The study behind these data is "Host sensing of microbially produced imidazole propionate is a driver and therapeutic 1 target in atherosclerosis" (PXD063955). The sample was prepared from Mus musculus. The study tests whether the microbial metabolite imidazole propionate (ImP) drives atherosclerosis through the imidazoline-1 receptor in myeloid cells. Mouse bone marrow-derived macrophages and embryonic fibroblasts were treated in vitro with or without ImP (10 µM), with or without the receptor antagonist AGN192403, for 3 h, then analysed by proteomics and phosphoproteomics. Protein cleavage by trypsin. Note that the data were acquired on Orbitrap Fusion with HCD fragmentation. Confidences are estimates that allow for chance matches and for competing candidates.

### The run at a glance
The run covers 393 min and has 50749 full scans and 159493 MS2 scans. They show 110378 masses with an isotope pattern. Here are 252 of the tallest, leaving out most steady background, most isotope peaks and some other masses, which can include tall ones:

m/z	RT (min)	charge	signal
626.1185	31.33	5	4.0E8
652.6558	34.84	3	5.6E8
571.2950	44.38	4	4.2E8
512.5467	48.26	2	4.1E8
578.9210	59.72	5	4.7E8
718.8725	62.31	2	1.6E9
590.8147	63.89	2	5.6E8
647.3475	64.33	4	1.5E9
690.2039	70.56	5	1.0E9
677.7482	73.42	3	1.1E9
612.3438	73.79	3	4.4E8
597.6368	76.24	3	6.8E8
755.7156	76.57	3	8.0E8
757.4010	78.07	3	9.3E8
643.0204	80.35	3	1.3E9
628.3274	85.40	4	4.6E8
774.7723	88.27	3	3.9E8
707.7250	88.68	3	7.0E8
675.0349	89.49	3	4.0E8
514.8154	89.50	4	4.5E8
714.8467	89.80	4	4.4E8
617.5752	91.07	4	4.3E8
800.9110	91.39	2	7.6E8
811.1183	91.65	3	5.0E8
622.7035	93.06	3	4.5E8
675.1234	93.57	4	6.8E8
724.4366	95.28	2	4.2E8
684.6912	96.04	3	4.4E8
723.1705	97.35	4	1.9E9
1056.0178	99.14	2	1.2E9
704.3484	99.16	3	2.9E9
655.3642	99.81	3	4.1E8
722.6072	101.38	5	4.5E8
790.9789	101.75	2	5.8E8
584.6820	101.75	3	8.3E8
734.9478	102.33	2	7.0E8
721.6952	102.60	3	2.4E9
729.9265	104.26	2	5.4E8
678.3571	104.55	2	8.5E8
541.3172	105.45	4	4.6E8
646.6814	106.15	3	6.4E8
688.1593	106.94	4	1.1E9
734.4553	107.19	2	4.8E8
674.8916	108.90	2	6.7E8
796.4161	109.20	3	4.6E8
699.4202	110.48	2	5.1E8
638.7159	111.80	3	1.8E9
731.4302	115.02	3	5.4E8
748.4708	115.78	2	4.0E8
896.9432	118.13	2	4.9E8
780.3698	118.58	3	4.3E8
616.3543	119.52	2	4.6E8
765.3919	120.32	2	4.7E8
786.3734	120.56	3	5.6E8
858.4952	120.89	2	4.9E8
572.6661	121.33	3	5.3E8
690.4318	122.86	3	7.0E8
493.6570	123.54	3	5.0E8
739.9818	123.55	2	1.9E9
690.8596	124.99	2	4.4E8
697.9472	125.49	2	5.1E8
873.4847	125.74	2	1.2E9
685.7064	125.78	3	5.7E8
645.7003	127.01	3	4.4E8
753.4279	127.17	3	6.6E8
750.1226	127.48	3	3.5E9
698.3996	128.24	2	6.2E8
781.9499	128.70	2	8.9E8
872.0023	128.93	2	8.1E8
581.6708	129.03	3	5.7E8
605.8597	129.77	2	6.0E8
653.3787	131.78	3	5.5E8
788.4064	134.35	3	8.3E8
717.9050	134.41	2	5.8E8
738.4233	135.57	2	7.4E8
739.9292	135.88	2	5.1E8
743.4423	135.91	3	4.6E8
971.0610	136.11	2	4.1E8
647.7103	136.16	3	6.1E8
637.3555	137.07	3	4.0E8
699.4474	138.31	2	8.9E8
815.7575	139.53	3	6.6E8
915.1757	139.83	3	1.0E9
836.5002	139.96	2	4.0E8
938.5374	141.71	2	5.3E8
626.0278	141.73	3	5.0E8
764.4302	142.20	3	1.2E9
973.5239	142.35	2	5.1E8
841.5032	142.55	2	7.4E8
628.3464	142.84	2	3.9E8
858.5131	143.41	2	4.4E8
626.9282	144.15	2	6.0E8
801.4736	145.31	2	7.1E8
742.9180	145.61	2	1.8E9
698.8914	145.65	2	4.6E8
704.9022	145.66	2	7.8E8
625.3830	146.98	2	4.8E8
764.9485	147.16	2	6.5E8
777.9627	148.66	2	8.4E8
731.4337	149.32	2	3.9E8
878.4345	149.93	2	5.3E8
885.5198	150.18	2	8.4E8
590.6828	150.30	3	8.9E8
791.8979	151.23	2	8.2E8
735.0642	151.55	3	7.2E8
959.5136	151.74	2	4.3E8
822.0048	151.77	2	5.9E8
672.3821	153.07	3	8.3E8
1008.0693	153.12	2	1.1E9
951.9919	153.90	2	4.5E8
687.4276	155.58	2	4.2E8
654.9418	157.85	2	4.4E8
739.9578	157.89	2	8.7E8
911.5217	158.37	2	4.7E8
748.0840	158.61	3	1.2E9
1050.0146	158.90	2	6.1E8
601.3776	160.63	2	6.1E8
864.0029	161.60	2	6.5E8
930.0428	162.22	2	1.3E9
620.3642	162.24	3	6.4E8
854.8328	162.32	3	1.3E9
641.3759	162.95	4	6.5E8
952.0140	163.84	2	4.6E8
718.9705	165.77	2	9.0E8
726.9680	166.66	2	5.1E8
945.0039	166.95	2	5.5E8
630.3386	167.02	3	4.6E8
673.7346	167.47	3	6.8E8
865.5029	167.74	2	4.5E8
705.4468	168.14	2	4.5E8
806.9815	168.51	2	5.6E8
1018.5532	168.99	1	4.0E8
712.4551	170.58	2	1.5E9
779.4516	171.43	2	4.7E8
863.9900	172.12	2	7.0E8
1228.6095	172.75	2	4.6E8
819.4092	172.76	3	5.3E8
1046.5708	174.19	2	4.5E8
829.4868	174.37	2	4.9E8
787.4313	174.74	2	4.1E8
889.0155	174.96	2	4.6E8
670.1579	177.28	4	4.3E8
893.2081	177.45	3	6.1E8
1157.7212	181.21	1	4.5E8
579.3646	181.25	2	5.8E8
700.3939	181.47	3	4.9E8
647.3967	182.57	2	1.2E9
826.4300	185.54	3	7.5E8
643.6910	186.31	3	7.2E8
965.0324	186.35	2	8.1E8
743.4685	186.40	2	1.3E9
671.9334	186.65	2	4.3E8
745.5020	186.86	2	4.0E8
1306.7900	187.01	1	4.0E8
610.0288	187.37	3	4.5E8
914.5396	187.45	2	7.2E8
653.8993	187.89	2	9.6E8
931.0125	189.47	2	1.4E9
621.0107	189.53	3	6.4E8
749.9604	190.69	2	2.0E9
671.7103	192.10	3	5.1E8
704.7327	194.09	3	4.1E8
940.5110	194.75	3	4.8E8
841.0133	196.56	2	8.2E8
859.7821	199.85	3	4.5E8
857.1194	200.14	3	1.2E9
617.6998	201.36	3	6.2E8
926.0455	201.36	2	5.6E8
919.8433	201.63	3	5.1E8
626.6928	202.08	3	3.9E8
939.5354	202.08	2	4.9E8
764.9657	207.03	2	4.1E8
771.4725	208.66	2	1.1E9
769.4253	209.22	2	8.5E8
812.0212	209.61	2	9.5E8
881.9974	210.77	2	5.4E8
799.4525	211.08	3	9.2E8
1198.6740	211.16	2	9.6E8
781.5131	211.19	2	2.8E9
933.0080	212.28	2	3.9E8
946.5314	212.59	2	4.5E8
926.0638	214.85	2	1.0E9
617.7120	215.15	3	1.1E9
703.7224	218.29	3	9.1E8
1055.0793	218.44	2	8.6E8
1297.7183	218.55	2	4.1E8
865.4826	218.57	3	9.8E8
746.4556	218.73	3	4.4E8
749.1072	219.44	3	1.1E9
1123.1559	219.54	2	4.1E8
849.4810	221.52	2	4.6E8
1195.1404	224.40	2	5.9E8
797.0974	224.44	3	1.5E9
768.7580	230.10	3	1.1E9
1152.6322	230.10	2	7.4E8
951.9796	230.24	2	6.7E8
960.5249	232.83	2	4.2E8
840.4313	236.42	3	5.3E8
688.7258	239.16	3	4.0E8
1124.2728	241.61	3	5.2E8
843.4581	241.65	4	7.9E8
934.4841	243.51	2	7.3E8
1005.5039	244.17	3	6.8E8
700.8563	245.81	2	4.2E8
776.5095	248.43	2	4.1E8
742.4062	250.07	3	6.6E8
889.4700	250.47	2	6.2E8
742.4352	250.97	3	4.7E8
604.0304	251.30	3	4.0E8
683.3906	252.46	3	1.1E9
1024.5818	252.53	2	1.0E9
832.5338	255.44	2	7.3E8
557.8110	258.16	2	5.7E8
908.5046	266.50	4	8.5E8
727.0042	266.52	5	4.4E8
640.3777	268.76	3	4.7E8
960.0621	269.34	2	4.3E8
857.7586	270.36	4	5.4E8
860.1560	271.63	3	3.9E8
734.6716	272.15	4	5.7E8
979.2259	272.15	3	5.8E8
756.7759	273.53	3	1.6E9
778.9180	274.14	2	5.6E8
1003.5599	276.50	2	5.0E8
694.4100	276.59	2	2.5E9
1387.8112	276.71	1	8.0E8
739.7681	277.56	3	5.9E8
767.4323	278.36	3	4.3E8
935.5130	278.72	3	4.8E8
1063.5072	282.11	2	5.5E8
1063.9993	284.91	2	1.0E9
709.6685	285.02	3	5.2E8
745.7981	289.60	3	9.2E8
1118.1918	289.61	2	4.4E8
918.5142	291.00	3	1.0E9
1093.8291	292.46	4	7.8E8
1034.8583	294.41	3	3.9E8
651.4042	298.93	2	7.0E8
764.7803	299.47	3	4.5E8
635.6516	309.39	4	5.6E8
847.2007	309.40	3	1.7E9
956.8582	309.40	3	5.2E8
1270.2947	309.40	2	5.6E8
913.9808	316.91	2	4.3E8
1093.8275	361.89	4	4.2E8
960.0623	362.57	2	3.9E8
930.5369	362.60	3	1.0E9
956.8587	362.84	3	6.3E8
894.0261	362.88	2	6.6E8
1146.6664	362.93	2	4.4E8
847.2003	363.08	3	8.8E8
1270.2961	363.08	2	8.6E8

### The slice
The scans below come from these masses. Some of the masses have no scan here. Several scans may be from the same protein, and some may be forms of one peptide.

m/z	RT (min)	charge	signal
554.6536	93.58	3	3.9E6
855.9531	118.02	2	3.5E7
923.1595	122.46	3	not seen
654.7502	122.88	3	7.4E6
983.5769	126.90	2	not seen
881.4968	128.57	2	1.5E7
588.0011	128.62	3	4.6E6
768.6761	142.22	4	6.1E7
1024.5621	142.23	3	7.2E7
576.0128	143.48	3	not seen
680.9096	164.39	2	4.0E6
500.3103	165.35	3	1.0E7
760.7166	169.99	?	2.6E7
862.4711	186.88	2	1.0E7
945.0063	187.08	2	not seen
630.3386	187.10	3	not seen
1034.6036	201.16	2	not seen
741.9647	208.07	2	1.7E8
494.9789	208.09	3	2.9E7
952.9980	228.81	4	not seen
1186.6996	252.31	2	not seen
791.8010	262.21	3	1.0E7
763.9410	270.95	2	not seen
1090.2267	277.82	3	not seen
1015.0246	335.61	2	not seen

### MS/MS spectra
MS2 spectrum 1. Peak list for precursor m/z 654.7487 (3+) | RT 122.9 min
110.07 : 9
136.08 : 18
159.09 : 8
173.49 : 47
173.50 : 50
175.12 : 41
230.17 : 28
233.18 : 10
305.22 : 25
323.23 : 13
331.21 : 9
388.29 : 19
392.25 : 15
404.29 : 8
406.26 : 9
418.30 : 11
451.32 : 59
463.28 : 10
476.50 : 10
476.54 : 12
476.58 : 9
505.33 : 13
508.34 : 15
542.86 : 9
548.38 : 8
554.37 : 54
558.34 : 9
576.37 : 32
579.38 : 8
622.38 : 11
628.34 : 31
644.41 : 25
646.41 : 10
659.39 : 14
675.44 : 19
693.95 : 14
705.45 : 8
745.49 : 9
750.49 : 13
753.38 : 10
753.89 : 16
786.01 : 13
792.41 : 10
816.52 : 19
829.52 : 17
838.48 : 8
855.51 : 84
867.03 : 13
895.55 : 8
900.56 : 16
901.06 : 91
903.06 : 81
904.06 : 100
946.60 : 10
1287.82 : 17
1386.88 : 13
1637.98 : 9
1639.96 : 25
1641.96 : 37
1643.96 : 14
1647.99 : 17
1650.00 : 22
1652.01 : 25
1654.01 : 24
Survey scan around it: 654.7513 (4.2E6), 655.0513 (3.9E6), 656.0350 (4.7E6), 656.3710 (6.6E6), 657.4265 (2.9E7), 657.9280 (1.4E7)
Top candidate: [TMTpro]-SALVK[TMTpro]PVTINVGR, confident
Peak assignments: 855.51 -> y8, 554.37 -> b5^2+, 175.12 -> y1, 576.37 -> b3, 644.41 -> y9^2+, 305.22 -> whole tag, 675.44 -> b4, 816.52 -> b10^2+, 1287.82 -> y9, 392.25 -> b1, 659.39 -> y6, 693.95 -> y10^2+, 786.01 -> y12^2+, 1386.88 -> y10, 750.49 -> y11^2+, 463.28 -> b2, 331.21 -> y3, 558.34 -> y5, 838.48 -> y8-NH3, 548.38 -> a3

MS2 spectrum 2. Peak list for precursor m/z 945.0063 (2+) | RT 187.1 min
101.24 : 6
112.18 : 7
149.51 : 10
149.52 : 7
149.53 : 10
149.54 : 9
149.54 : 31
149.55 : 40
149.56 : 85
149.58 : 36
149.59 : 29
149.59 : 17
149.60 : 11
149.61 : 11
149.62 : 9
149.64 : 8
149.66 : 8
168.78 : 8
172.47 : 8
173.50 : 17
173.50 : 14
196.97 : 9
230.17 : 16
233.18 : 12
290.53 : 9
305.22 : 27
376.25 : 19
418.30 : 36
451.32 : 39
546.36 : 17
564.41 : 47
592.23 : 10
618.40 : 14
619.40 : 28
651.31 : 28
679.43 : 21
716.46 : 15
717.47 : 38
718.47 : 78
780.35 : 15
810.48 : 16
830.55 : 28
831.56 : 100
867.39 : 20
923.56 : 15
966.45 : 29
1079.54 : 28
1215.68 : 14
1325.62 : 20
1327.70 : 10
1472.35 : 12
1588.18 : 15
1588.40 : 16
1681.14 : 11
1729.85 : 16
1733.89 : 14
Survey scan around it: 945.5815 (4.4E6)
Top candidate: [TMTpro]-AC[Carbamidomethyl]DESVLMDLK[TMTpro], confident
Peak assignments: 564.41 -> y2, 451.32 -> y1, 966.45 -> b6, 1079.54 -> b7, 651.31 -> b3, 305.22 -> whole tag, 679.43 -> y3, 867.39 -> b5, 1325.62 -> b9, 376.25 -> b1, 810.48 -> y4, 780.35 -> b4, 923.56 -> y5

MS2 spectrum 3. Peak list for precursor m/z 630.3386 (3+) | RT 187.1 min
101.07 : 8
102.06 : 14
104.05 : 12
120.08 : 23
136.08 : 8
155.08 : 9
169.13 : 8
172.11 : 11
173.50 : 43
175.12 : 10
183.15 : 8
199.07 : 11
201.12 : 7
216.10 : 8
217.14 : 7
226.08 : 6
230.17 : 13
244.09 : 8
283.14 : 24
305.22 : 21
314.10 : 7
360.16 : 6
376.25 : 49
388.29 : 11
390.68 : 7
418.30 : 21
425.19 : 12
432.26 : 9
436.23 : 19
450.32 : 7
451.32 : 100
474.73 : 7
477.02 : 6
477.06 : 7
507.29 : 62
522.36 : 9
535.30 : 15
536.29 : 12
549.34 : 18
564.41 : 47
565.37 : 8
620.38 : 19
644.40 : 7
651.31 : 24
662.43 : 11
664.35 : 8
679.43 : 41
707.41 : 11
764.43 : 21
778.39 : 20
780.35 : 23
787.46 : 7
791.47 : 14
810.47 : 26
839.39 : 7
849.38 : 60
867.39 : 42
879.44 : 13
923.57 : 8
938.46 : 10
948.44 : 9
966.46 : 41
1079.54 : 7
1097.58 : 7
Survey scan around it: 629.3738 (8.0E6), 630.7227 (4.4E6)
Same neutral mass as scan 2, in a different charge state and at about the same time. Recurring here: that scan's b5, b6, b7, y1, y2, y3, y4 and y5.
Top candidate: [TMTpro]-AC[Carbamidomethyl]DESVLMDLK[TMTpro], confident
Peak assignments: 451.32 -> y1, 849.38 -> b5-H2O, 376.25 -> b1, 564.41 -> y2, 867.39 -> b5, 679.43 -> y3, 966.46 -> b6, 810.47 -> y4, 651.31 -> b3, 780.35 -> b4, 305.22 -> whole tag, 102.06 -> immonium E, 536.29 -> b2, 104.05 -> immonium M, 938.46 -> a6, 948.44 -> b6-H2O, 923.57 -> y5, 839.39 -> a5, 1079.54 -> b7, 360.16 -> int(LMD)

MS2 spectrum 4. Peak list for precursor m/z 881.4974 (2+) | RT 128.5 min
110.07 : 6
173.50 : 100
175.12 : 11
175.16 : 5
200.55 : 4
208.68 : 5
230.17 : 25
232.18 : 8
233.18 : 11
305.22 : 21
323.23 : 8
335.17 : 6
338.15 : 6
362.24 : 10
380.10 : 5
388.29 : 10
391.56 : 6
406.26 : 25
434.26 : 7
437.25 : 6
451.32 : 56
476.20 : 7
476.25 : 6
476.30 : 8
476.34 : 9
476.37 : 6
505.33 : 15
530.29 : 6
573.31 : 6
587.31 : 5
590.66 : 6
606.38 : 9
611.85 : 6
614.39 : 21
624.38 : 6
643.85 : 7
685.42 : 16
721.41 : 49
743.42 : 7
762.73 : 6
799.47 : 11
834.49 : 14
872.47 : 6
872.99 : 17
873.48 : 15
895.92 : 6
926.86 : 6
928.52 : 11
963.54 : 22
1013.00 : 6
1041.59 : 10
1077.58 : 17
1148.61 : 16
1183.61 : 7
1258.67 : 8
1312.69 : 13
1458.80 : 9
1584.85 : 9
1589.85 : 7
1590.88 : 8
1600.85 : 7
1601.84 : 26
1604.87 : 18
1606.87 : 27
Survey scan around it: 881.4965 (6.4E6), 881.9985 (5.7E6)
Top candidate: [TMTpro]-TVTDLENAYK[TMTpro], confident
Peak assignments: 451.32 -> y1, 721.41 -> b4, 406.26 -> b1, 963.54 -> b6, 614.39 -> y2, 305.22 -> whole tag, 1077.58 -> b7, 872.99 -> precursor-NH3^2+, 685.42 -> y3, 1148.61 -> b8, 505.33 -> b2, 834.49 -> b5, 799.47 -> y4, 928.52 -> y5, 1041.59 -> y6, 606.38 -> b3

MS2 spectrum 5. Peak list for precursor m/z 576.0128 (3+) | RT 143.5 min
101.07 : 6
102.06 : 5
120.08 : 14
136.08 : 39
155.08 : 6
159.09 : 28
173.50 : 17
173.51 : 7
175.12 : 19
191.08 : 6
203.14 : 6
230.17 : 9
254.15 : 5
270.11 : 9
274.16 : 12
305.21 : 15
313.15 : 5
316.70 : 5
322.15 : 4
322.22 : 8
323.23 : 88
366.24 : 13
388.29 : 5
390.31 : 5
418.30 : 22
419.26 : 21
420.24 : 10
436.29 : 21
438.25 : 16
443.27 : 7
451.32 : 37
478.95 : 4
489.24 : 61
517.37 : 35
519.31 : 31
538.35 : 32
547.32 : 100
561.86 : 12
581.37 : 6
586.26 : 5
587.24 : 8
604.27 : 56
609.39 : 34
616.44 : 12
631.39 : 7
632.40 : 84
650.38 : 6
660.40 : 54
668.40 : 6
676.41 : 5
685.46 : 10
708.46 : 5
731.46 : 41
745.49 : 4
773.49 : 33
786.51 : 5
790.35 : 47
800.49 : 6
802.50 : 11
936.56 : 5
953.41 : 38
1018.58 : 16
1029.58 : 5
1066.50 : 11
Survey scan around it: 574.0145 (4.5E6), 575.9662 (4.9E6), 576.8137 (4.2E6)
Top candidate: [TMTpro]-DVLVATDVASK[TMTpro], confident
Peak assignments: 632.40 -> b3, 731.46 -> b4, 451.32 -> y1, 609.39 -> y3, 538.35 -> y2, 519.31 -> b2, 1018.58 -> b7, 305.21 -> whole tag, 802.50 -> b5, 420.24 -> b1, 708.46 -> y4

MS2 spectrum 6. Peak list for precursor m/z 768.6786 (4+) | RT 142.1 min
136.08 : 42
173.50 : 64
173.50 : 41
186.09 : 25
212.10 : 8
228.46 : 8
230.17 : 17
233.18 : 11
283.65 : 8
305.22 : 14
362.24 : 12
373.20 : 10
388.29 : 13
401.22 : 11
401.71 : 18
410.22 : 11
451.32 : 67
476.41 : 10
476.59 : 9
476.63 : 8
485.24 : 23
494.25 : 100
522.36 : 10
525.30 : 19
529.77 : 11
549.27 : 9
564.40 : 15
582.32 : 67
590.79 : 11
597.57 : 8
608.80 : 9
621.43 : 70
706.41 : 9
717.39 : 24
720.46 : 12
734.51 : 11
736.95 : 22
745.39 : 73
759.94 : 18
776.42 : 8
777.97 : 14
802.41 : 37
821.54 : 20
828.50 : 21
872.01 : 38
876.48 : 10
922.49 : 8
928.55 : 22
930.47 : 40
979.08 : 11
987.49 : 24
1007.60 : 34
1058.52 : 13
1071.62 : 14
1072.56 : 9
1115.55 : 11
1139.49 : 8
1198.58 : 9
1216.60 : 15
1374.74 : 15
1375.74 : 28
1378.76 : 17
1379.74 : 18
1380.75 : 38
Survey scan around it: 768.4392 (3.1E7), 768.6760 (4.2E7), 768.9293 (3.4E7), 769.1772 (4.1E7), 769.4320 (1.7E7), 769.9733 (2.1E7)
Top candidate: [TMTpro]-GYGYGQGAGTLSTDK[TMTpro]GESLGIK[TMTpro], confident
Peak assignments: 745.39 -> b4, 621.43 -> y3, 582.32 -> b3, 451.32 -> y1, 136.08 -> immonium Y, 930.47 -> b6, 872.01 -> y11^2+, 802.41 -> b5, 186.09 -> int(GQ), 987.49 -> b7, 717.39 -> a4, 928.55 -> y12^2+, 828.50 -> y10^2+, 821.54 -> y5, 525.30 -> b2, 564.40 -> y2, 1216.60 -> b10, 1071.62 -> y16^2+, 305.22 -> whole tag, 777.97 -> y9^2+, 1058.52 -> b8, 720.46 -> y8^2+, 362.24 -> b1, 979.08 -> y13^2+, 734.51 -> y4, 1115.55 -> b9, 706.41 -> int(TDK[TMTpro]G), 1198.58 -> b10-H2O

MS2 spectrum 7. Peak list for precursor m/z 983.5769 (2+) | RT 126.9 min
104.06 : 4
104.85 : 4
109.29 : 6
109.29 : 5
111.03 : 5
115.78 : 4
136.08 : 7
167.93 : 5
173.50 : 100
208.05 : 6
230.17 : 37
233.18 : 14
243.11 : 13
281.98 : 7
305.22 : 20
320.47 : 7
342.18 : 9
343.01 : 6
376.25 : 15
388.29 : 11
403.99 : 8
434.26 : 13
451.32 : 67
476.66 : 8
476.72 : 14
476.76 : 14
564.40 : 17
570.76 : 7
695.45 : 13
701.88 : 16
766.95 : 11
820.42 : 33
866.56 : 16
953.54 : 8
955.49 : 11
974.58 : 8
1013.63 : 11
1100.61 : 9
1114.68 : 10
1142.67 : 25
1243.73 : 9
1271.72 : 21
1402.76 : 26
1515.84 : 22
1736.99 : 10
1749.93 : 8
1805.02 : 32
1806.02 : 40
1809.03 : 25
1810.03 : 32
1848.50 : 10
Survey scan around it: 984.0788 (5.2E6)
Top candidate: [TMTpro]-EK[TMTpro]FEEMIK[TMTpro], confident
Peak assignments: 451.32 -> y1, 1402.76 -> b6, 1142.67 -> b4, 1515.84 -> b7, 1271.72 -> b5, 305.22 -> whole tag, 564.40 -> y2, 866.56 -> b2, 701.88 -> b6^2+, 434.26 -> b1, 695.45 -> y3, 1013.63 -> b3, 766.95 -> y7^2+, 1114.68 -> a4, 1243.73 -> a5, 1100.61 -> y6, 953.54 -> y5, 974.58 -> precursor-H2O^2+

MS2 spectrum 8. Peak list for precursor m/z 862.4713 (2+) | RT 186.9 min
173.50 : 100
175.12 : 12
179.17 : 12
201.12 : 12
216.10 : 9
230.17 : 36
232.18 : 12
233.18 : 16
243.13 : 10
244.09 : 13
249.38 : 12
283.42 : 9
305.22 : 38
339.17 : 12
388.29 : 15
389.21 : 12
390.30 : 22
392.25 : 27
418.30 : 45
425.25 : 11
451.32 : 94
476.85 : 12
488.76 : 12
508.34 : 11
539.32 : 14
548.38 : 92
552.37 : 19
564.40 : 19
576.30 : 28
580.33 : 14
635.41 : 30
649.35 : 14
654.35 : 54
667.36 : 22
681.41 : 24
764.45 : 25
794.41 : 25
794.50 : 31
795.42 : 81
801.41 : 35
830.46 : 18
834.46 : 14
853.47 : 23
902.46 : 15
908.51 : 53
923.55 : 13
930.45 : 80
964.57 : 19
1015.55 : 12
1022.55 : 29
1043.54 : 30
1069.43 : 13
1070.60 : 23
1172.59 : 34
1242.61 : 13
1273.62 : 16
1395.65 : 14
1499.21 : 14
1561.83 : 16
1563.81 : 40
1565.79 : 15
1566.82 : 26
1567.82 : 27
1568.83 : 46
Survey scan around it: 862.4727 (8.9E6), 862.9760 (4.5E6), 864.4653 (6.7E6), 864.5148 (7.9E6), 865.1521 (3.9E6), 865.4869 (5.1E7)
Top candidate: [TMTpro]-SFDFEIETK[TMTpro], confident
Peak assignments: 451.32 -> y1, 930.45 -> b5, 654.35 -> b3, 305.22 -> whole tag, 801.41 -> b4, 1172.59 -> b7, 794.50 -> y4, 1043.54 -> b6, 392.25 -> b1, 681.41 -> y3, 853.47 -> precursor-H2O^2+, 1070.60 -> y6, 552.37 -> y2, 1273.62 -> b8, 902.46 -> a5, 539.32 -> b2, 923.55 -> y5, 1015.55 -> a6

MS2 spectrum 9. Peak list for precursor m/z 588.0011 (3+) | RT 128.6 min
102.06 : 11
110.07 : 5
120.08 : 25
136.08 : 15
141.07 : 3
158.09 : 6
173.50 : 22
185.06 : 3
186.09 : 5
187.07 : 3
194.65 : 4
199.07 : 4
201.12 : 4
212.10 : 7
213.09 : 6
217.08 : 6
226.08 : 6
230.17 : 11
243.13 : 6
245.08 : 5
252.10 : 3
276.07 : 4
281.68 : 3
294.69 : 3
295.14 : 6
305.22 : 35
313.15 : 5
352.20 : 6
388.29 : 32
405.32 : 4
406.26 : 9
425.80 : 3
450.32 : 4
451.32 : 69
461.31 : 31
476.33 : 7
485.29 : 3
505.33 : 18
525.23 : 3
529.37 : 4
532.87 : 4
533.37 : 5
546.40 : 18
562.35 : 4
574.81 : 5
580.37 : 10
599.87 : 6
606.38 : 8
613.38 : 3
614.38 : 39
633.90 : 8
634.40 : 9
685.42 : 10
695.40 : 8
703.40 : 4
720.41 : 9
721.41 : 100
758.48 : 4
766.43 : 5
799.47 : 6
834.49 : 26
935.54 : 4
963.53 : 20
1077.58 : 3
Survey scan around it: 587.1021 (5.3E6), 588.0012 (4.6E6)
Same neutral mass as scan 4, at another charge and at about the same time. The peaks in common include that scan's b4, b5, b6, b7, y1, y2, y3 and y4.
Top candidate: [TMTpro]-TVTDLENAYK[TMTpro], confident
Peak assignments: 721.41 -> b4, 451.32 -> y1, 614.38 -> y2, 305.22 -> whole tag, 834.49 -> b5, 963.53 -> b6, 505.33 -> b2, 136.08 -> immonium Y, 102.06 -> immonium E, 685.42 -> y3, 406.26 -> b1, 606.38 -> b3, 799.47 -> y4, 217.08 -> int(TD), 158.09 -> int(NA-CO), 243.13 -> int(LE), 186.09 -> int(NA), 935.54 -> a6, 703.40 -> b4-H2O, 199.07 -> int(TD-H2O), 201.12 -> int(VT), 1077.58 -> b7

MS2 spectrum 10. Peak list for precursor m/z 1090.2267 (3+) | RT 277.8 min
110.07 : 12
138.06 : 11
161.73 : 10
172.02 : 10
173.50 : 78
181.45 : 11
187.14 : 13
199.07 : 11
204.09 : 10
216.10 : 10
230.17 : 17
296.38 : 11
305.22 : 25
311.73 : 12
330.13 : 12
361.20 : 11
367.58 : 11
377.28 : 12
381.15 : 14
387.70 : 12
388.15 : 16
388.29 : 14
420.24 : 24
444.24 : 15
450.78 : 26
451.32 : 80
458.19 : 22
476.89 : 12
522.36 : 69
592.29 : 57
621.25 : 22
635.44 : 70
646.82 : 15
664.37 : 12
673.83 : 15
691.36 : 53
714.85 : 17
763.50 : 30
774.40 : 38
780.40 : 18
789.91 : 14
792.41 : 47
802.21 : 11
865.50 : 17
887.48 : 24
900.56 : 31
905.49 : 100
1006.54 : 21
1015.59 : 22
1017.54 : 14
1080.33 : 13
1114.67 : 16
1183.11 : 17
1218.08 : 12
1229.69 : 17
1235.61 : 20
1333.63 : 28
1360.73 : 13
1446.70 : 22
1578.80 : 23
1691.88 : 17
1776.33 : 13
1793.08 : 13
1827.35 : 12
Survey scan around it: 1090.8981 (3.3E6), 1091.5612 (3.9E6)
Top candidate: [TMTpro]-DGDVTITNDGATILSMMDVDHQIAK[TMTpro], confident
Peak assignments: 905.49 -> b6, 451.32 -> y1, 635.44 -> y3, 522.36 -> y2, 592.29 -> b3, 691.36 -> b4, 792.41 -> b5, 774.40 -> b5-H2O, 900.56 -> y5, 763.50 -> y4, 450.78 -> y5^2+, 305.22 -> whole tag, 420.24 -> b1, 887.48 -> b6-H2O, 1578.80 -> y11, 1446.70 -> b12-H2O, 1015.59 -> y6, 1006.54 -> b7, 1235.61 -> b9, 1229.69 -> y8, 1691.88 -> y12, 1114.67 -> y7, 388.15 -> int(TNDG), 381.15 -> int(DHQ), 1017.54 -> y16^2+, 789.91 -> y11^2+, 1360.73 -> y9, 110.07 -> immonium H, 330.13 -> int(DVD), 216.10 -> int(TN)

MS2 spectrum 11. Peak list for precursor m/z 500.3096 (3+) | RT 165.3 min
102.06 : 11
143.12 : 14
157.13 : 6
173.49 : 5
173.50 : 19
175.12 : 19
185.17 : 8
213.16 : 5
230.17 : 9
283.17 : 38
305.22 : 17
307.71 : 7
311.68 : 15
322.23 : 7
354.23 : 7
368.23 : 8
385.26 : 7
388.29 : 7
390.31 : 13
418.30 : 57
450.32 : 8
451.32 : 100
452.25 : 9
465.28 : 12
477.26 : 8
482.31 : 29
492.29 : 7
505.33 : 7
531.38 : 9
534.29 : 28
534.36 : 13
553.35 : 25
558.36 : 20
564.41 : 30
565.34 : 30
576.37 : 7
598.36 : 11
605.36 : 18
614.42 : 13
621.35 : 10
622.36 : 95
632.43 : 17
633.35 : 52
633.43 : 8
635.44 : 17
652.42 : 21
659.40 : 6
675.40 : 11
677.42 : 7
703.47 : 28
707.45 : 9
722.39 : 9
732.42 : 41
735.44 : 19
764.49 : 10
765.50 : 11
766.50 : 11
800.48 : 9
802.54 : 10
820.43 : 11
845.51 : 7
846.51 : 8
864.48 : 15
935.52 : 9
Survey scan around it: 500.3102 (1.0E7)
Top candidate: [TMTpro]-LM[Oxidation]GLEALK[TMTpro], confident
Peak assignments: 451.32 -> y1, 622.36 -> b3, 418.30 -> b1, 564.41 -> y2, 565.34 -> b2, 558.36 -> b3-CH4SO, 735.44 -> b4, 635.44 -> y3, 305.22 -> whole tag, 864.48 -> b5, 390.31 -> a1, 102.06 -> immonium E, 764.49 -> y4, 935.52 -> b6, 800.48 -> b5-CH4SO, 707.45 -> a4
Looks chimeric with: [TMTpro]-GDGVVLVAPPLR, 3+, precursor 499.64. Ions: 175.12 -> y1, 385.26 -> y3, 477.26 -> b2, 482.31 -> y4, 534.29 -> b3, 553.35 -> y5, 633.35 -> b4, 652.42 -> y6, 732.42 -> b5, 765.50 -> y7, 845.51 -> b6

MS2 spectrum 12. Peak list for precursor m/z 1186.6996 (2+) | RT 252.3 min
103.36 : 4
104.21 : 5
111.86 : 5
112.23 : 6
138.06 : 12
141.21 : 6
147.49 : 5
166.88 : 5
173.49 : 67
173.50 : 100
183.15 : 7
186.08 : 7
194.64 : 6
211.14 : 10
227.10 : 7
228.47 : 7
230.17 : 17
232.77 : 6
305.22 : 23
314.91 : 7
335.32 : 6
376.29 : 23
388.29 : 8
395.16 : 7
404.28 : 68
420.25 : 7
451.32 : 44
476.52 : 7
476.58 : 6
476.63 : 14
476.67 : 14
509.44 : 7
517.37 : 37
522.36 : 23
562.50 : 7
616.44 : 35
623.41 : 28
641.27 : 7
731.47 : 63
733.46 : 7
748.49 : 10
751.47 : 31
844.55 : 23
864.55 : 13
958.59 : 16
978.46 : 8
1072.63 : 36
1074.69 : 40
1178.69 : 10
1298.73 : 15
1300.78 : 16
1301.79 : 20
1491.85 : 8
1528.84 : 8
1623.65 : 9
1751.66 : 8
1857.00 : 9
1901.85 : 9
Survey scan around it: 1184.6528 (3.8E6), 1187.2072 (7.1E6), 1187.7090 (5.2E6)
Top candidate: [TMTpro]-VLVDINNPEPLIQTAK[TMTpro], probable
Peak assignments: 404.28 -> b1, 731.47 -> b4, 451.32 -> y1, 1074.69 -> y7, 517.37 -> b2, 1072.63 -> b7, 616.44 -> b3, 751.47 -> y4, 623.41 -> y3, 844.55 -> b5, 376.29 -> a1, 522.36 -> y2, 305.22 -> whole tag, 1301.79 -> y9 iso1, 958.59 -> b6, 1300.78 -> y9, 1298.73 -> b9, 864.55 -> y5, 211.14 -> int(PL), 1491.85 -> b11-NH3, 227.10 -> int(PE), 733.46 -> y4-H2O, 183.15 -> int(PL-CO)

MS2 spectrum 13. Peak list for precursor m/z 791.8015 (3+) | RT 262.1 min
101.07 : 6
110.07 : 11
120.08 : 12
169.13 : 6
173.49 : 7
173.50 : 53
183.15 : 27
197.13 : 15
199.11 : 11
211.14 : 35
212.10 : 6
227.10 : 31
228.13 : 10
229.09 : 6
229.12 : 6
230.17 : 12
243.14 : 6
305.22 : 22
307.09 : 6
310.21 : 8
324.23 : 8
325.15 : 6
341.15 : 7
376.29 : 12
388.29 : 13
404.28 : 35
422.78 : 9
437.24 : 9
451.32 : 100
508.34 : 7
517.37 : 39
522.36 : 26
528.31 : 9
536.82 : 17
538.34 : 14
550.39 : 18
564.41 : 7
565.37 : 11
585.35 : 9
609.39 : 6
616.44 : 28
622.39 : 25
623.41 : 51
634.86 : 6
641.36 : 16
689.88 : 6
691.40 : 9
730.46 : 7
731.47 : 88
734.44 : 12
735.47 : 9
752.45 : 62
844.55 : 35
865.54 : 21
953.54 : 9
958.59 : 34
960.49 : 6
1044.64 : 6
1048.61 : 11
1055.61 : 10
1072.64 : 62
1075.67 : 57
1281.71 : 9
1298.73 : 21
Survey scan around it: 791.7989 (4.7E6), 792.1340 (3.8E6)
Against scan 12, this peptide measures about 1.00 Da heavier. The peaks in common include that scan's b4, b5, b6, b7, b9, y1, y2 and y3. Moved by the same mass: scan 12's y4 to 752.45, y5 to 865.54, y7 to 1075.67.
Top candidate: [TMTpro]-VLVDINNPEPLIQ[Deamidated]TAK[TMTpro], confident
Peak assignments: 451.32 -> y1, 731.47 -> b4, 1072.64 -> b7, 752.45 -> y4, 1075.67 -> y7, 623.41 -> y3, 517.37 -> b2, 404.28 -> b1, 844.55 -> b5, 211.14 -> int(PL), 958.59 -> b6, 227.10 -> int(PE), 616.44 -> b3, 183.15 -> int(PL-CO), 522.36 -> y2, 305.22 -> whole tag, 1298.73 -> b9, 865.54 -> y5, 538.34 -> y7^2+, 734.44 -> y4-H2O, 376.29 -> a1, 199.11 -> int(PE-CO), 1055.61 -> b7-NH3, 228.13 -> int(IN), 437.24 -> int(PEPL), 1281.71 -> b9-NH3, 324.23 -> int(PLI), 341.15 -> int(NPE), 212.10 -> int(NP), 243.14 -> int(IQ[Deamidated]), 229.09 -> int(NN), 1044.64 -> a7, 229.12 -> int(DI)

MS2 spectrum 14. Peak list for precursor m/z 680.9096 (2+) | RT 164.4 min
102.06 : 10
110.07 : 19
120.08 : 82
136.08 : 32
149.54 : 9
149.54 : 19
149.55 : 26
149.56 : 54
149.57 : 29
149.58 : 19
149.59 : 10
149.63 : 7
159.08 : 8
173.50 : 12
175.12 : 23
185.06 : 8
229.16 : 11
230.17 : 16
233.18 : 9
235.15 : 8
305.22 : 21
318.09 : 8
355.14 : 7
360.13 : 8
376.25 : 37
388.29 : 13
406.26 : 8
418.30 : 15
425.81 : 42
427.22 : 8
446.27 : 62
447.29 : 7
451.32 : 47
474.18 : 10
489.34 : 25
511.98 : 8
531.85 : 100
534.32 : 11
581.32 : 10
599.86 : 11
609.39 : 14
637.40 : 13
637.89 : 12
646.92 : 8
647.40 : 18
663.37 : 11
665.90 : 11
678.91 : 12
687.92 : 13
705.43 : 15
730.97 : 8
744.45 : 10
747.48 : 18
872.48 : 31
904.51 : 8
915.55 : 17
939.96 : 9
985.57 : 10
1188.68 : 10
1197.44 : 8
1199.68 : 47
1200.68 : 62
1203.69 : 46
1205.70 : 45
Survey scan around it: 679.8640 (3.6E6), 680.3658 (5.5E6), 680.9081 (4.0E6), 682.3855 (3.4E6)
Top candidate: [TMTpro]-ALPTLDSLAR, probable
Peak assignments: 446.27 -> y4, 376.25 -> b1, 872.48 -> y8, 489.34 -> b2, 175.12 -> y1, 305.22 -> whole tag, 915.55 -> b6, 985.57 -> y9

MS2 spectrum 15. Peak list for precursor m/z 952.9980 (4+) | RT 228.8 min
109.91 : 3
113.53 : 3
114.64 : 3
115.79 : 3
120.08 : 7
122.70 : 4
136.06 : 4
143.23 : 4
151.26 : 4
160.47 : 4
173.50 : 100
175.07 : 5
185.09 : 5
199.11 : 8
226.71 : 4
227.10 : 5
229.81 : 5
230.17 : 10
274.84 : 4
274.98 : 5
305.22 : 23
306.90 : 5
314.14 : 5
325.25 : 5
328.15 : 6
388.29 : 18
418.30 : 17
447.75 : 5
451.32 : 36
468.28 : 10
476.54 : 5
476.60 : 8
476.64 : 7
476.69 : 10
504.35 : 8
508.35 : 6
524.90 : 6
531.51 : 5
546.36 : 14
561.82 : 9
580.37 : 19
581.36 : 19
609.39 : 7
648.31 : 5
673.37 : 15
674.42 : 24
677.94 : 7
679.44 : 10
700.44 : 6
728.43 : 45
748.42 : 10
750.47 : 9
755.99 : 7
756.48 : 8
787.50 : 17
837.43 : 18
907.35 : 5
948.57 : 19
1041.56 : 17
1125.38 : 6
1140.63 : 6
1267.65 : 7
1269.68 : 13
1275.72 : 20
Top candidate: [TMTpro]-YLFPSEVELDC[Carbamidomethyl]EDEAK[TMTpro]PETPTAVEK[TMTpro], confident
Peak assignments: 728.43 -> b3, 451.32 -> y1, 305.22 -> whole tag, 1275.72 -> y9, 581.36 -> b2, 580.37 -> y2, 948.57 -> y6, 1041.56 -> b6, 1269.68 -> b8, 468.28 -> b1, 679.44 -> y3, 748.42 -> int(DEAK[TMTpro]), 750.47 -> y4, 120.08 -> immonium F, 1267.65 -> b16^2+, 328.15 -> int(PET), 700.44 -> a3, 1140.63 -> b7, 314.14 -> int(PSE)

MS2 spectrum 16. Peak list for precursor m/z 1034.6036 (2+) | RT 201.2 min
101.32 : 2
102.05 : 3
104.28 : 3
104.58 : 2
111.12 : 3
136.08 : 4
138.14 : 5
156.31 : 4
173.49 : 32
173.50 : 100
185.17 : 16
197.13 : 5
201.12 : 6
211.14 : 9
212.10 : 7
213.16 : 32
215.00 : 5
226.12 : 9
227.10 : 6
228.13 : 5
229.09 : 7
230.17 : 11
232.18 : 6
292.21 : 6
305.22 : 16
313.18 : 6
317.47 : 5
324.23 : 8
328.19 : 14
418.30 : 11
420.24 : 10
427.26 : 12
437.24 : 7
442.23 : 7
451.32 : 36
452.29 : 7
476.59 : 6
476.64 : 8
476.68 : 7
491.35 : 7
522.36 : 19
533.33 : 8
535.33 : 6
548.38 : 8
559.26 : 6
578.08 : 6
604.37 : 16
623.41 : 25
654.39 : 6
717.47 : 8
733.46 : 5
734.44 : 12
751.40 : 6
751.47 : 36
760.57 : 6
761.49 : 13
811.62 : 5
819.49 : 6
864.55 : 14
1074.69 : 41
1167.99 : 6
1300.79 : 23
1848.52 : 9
Compared with scan 12, this peptide measures about 304.19 Da lighter. Shared peaks include scan 12's y1, y2, y3, y4, y5, y7 and y9. Shifted by that mass: that scan's b6 to 654.39.
Top candidate: VLVDINNPEPLIQTAK[TMTpro], confident
Peak assignments: 1074.69 -> y7, 751.47 -> y4, 451.32 -> y1, 213.16 -> b2, 623.41 -> y3, 1300.79 -> y9, 522.36 -> y2, 185.17 -> a2, 305.22 -> whole tag, 864.55 -> y5, 328.19 -> int(LVD), 427.26 -> b4, 734.44 -> y4-NH3, 324.23 -> int(PLI), 452.29 -> int(PLIQ), 437.24 -> int(PEPL), 442.23 -> int(VDIN), 751.40 -> b7-NH3, 654.39 -> b6, 733.46 -> y4-H2O, 102.05 -> immonium E

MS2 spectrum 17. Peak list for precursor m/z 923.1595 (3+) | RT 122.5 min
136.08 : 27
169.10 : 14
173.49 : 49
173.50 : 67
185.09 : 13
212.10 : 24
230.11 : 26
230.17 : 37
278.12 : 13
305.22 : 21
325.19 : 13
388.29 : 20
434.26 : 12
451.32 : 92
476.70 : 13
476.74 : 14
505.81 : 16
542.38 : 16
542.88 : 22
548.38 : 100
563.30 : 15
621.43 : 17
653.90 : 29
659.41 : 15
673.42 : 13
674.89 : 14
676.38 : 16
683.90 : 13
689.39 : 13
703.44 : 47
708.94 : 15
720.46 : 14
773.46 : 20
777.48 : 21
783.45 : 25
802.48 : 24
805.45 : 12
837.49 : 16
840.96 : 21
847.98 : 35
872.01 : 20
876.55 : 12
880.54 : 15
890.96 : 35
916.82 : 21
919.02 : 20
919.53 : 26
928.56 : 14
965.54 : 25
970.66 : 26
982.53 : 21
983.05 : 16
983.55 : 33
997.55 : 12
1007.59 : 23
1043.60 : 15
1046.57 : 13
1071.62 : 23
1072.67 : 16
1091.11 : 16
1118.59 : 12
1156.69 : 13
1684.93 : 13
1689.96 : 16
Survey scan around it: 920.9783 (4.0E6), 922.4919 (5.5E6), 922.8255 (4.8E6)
Against scan 6, the neutral mass is about 304.23 Da lighter. Shared peaks include scan 6's y1, y3, y8^2+, y11^2+, y12^2+ and y16^2+.
Top candidate: GYGYGQGAGTLSTDK[TMTpro]GESLGIK[TMTpro], probable
Peak assignments: 451.32 -> y1, 136.08 -> immonium Y, 1071.62 -> y16^2+, 305.22 -> whole tag, 872.01 -> y11^2+, 621.43 -> y3, 720.46 -> y8^2+, 928.56 -> y12^2+, 278.12 -> b3

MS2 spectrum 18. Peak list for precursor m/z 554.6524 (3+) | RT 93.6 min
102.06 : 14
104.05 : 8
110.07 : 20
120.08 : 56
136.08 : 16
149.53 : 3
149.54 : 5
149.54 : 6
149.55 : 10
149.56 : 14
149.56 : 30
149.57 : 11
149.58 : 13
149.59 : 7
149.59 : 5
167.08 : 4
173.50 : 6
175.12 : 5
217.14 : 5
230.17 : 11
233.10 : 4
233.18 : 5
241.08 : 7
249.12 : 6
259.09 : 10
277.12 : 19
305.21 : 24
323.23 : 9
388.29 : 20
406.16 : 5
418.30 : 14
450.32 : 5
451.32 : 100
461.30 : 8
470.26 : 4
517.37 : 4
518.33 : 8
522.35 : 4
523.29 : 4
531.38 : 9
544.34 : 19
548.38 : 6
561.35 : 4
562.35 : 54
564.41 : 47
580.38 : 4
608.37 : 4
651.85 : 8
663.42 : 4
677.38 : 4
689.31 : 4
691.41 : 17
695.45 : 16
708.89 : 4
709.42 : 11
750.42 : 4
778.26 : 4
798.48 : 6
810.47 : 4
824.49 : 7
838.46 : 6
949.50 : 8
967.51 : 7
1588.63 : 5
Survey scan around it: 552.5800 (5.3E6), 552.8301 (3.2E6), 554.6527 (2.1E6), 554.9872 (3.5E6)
Compared with scan 7, the neutral mass is about 304.20 Da lighter. Shared peaks include that scan's y1, y2 and y3. Moved by the same mass: scan 7's b2 to 562.35, b3 to 709.42, b4 to 838.46, b5 to 967.51.
Top candidate: EK[TMTpro]FEEMIK[TMTpro], confident
Peak assignments: 451.32 -> y1, 120.08 -> immonium F, 562.35 -> b2, 564.41 -> y2, 305.21 -> whole tag, 544.34 -> b2-H2O, 277.12 -> int(FE), 691.41 -> b3-H2O, 695.45 -> y3, 102.06 -> a1, 709.42 -> b3, 259.09 -> int(EE), 104.05 -> immonium M, 949.50 -> b5-H2O, 824.49 -> y4, 967.51 -> b5, 241.08 -> int(EE-H2O), 249.12 -> int(FE-CO), 838.46 -> b4, 406.16 -> int(FEE), 810.47 -> a4, 580.38 -> int(K[TMTpro]F)

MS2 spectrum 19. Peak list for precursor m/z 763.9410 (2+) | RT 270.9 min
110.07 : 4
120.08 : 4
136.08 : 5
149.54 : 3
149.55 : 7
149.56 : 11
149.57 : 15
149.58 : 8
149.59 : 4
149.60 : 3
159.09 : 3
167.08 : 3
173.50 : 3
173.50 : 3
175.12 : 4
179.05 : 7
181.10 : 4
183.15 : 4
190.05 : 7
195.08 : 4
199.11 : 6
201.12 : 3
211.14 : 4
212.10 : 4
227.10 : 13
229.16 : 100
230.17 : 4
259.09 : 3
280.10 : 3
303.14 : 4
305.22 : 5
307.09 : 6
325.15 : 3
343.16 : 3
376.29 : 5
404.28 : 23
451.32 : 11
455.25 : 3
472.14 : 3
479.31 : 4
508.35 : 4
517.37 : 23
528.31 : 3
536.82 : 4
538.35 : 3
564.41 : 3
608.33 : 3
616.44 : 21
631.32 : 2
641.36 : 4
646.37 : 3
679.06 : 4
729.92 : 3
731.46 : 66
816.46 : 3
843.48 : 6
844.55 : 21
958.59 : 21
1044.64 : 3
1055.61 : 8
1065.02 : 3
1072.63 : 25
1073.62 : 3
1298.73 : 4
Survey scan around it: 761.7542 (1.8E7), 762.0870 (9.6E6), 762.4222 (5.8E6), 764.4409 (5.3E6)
Compared with scan 12, this peptide measures about 845.52 Da lighter. Shared peaks include scan 12's b1, b2, b3, b4, b5, b6, b7 and b9. Moved by the same mass: scan 12's y9 to 455.25 (y4 here).
Top candidate: [TMTpro]-VLVDINNPEPL, confident
Peak assignments: 229.16 -> y2, 731.46 -> b4, 1072.63 -> b7, 517.37 -> b2, 404.28 -> b1, 958.59 -> b6, 844.55 -> b5, 616.44 -> b3, 227.10 -> int(PE), 1055.61 -> b7-NH3, 199.11 -> int(PE-CO), 376.29 -> a1, 305.22 -> whole tag, 211.14 -> y2-H2O, 1298.73 -> b9, 212.10 -> int(NP), 1044.64 -> a7, 455.25 -> y4, 343.16 -> int(DIN)

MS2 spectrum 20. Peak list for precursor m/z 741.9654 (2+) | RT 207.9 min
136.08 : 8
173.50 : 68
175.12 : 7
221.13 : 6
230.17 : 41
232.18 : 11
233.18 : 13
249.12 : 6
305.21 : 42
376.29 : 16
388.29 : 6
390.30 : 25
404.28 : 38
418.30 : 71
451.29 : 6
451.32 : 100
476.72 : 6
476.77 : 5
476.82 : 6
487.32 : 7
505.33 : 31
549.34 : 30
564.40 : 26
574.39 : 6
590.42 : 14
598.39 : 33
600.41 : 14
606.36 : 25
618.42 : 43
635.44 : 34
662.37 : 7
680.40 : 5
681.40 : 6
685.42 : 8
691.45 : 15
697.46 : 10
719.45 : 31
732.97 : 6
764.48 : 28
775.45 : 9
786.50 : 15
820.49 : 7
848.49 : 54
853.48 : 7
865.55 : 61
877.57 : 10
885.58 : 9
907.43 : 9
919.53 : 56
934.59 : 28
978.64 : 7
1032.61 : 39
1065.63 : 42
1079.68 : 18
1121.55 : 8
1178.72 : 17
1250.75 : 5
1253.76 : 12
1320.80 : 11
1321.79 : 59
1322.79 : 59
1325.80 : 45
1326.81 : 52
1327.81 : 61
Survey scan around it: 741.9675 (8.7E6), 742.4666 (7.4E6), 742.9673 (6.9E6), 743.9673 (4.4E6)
Compared with scan 11, the neutral mass is about 15.99 Da lighter. Shared peaks include scan 11's b1, y1, y2, y3 and y4. Moved by the same mass: that scan's b2 to 549.34, b3 to 606.36, b4 to 719.45, b5 to 848.49, b6 to 919.53.
Top candidate: [TMTpro]-LMGLEALK[TMTpro], confident
Peak assignments: 451.32 -> y1, 418.30 -> b1, 919.53 -> b6, 848.49 -> b5, 618.42 -> y3-NH3, 305.21 -> whole tag, 1065.63 -> y7, 1032.61 -> b7, 635.44 -> y3, 719.45 -> b4, 549.34 -> b2, 934.59 -> y6, 764.48 -> y4, 564.40 -> y2, 390.30 -> a1, 606.36 -> b3, 691.45 -> a4, 877.57 -> y5, 820.49 -> a5, 732.97 -> precursor-H2O^2+

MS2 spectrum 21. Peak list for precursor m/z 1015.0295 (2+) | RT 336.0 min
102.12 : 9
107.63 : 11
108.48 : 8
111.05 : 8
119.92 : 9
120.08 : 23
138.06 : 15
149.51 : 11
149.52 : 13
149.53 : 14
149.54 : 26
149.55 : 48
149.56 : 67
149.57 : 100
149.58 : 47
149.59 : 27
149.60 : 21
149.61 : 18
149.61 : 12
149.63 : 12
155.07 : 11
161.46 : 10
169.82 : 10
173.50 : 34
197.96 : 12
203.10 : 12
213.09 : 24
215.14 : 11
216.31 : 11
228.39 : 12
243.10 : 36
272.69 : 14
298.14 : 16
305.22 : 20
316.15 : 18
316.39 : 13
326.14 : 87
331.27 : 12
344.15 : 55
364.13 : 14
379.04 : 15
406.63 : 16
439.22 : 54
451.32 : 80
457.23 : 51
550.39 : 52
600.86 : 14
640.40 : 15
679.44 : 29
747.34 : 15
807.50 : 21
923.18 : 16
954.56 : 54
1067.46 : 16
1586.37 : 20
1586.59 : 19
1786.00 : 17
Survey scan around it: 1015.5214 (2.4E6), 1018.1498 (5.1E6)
Top candidate: [Acetyl]-AETLEFNDIFQEVK[TMTpro], confident
Peak assignments: 326.14 -> b3-H2O, 451.32 -> y1, 344.15 -> b3, 954.56 -> y5, 439.22 -> b4-H2O, 550.39 -> y2, 457.23 -> b4, 243.10 -> b2, 679.44 -> y3, 120.08 -> immonium F, 807.50 -> y4, 305.22 -> whole tag, 316.15 -> a3

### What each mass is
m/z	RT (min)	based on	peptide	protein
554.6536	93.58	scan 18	EK[TMTpro]FEEMIK[TMTpro]	Cct5
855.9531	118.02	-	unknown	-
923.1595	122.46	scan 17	GYGYGQGAGTLSTDK[TMTpro]GESLGIK[TMTpro]	Csrp1
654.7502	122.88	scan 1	[TMTpro]-SALVK[TMTpro]PVTINVGR	Ddx41
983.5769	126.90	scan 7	[TMTpro]-EK[TMTpro]FEEMIK[TMTpro]	Cct5
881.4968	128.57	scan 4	[TMTpro]-TVTDLENAYK[TMTpro]	Hexb
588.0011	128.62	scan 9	[TMTpro]-TVTDLENAYK[TMTpro]	Hexb
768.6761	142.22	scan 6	[TMTpro]-GYGYGQGAGTLSTDK[TMTpro]GESLGIK[TMTpro]	Csrp1
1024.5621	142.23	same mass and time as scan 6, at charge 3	[TMTpro]-GYGYGQGAGTLSTDK[TMTpro]GESLGIK[TMTpro]	Csrp1
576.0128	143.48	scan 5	[TMTpro]-DVLVATDVASK[TMTpro]	Ddx41
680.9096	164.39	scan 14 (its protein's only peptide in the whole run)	[TMTpro]-ALPTLDSLAR	Fam110c (rests on one peptide)
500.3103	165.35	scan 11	[TMTpro]-LM[Oxidation]GLEALK[TMTpro]	Cct5
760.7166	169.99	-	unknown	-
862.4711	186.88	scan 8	[TMTpro]-SFDFEIETK[TMTpro]	Ssrp1
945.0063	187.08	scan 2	[TMTpro]-AC[Carbamidomethyl]DESVLMDLK[TMTpro]	Ddx41
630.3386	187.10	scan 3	[TMTpro]-AC[Carbamidomethyl]DESVLMDLK[TMTpro]	Ddx41
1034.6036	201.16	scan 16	VLVDINNPEPLIQTAK[TMTpro]	Cct5
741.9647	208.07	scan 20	[TMTpro]-LMGLEALK[TMTpro]	Cct5
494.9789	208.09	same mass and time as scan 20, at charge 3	[TMTpro]-LMGLEALK[TMTpro]	Cct5
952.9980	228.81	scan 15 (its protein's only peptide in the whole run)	[TMTpro]-YLFPSEVELDC[Carbamidomethyl]EDEAK[TMTpro]PETPTAVEK[TMTpro]	Tmem128 (rests on one peptide)
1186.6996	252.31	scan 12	[TMTpro]-VLVDINNPEPLIQTAK[TMTpro]	Cct5
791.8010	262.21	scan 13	[TMTpro]-VLVDINNPEPLIQ[Deamidated]TAK[TMTpro]	Cct5
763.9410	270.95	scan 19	[TMTpro]-VLVDINNPEPL	Cct5
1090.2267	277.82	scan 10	[TMTpro]-DGDVTITNDGATILSMMDVDHQIAK[TMTpro]	Cct5
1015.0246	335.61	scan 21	[Acetyl]-AETLEFNDIFQEVK[TMTpro]	Ssrp1

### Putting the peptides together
- Scans 1, 2, 3 and 5: 3 peptides of Probable ATP-dependent RNA helicase DDX41 (Ddx41, Q91VN6). These scans cover residues 388-400, 484-494 and 539-549 of its 622 residues.
- Scans 7, 10, 11, 12, 13, 16, 18, 19 and 20: 5 peptides of T-complex protein 1 subunit epsilon (Cct5, P80316). These scans cover residues 28-35, 65-89, 155-170 and 283-290 of its 541 residues.
- Scans 8 and 21: 2 peptides of FACT complex subunit SSRP1 (Ssrp1, Q08943). These scans cover residues 2-15 and 388-396 of its 708 residues.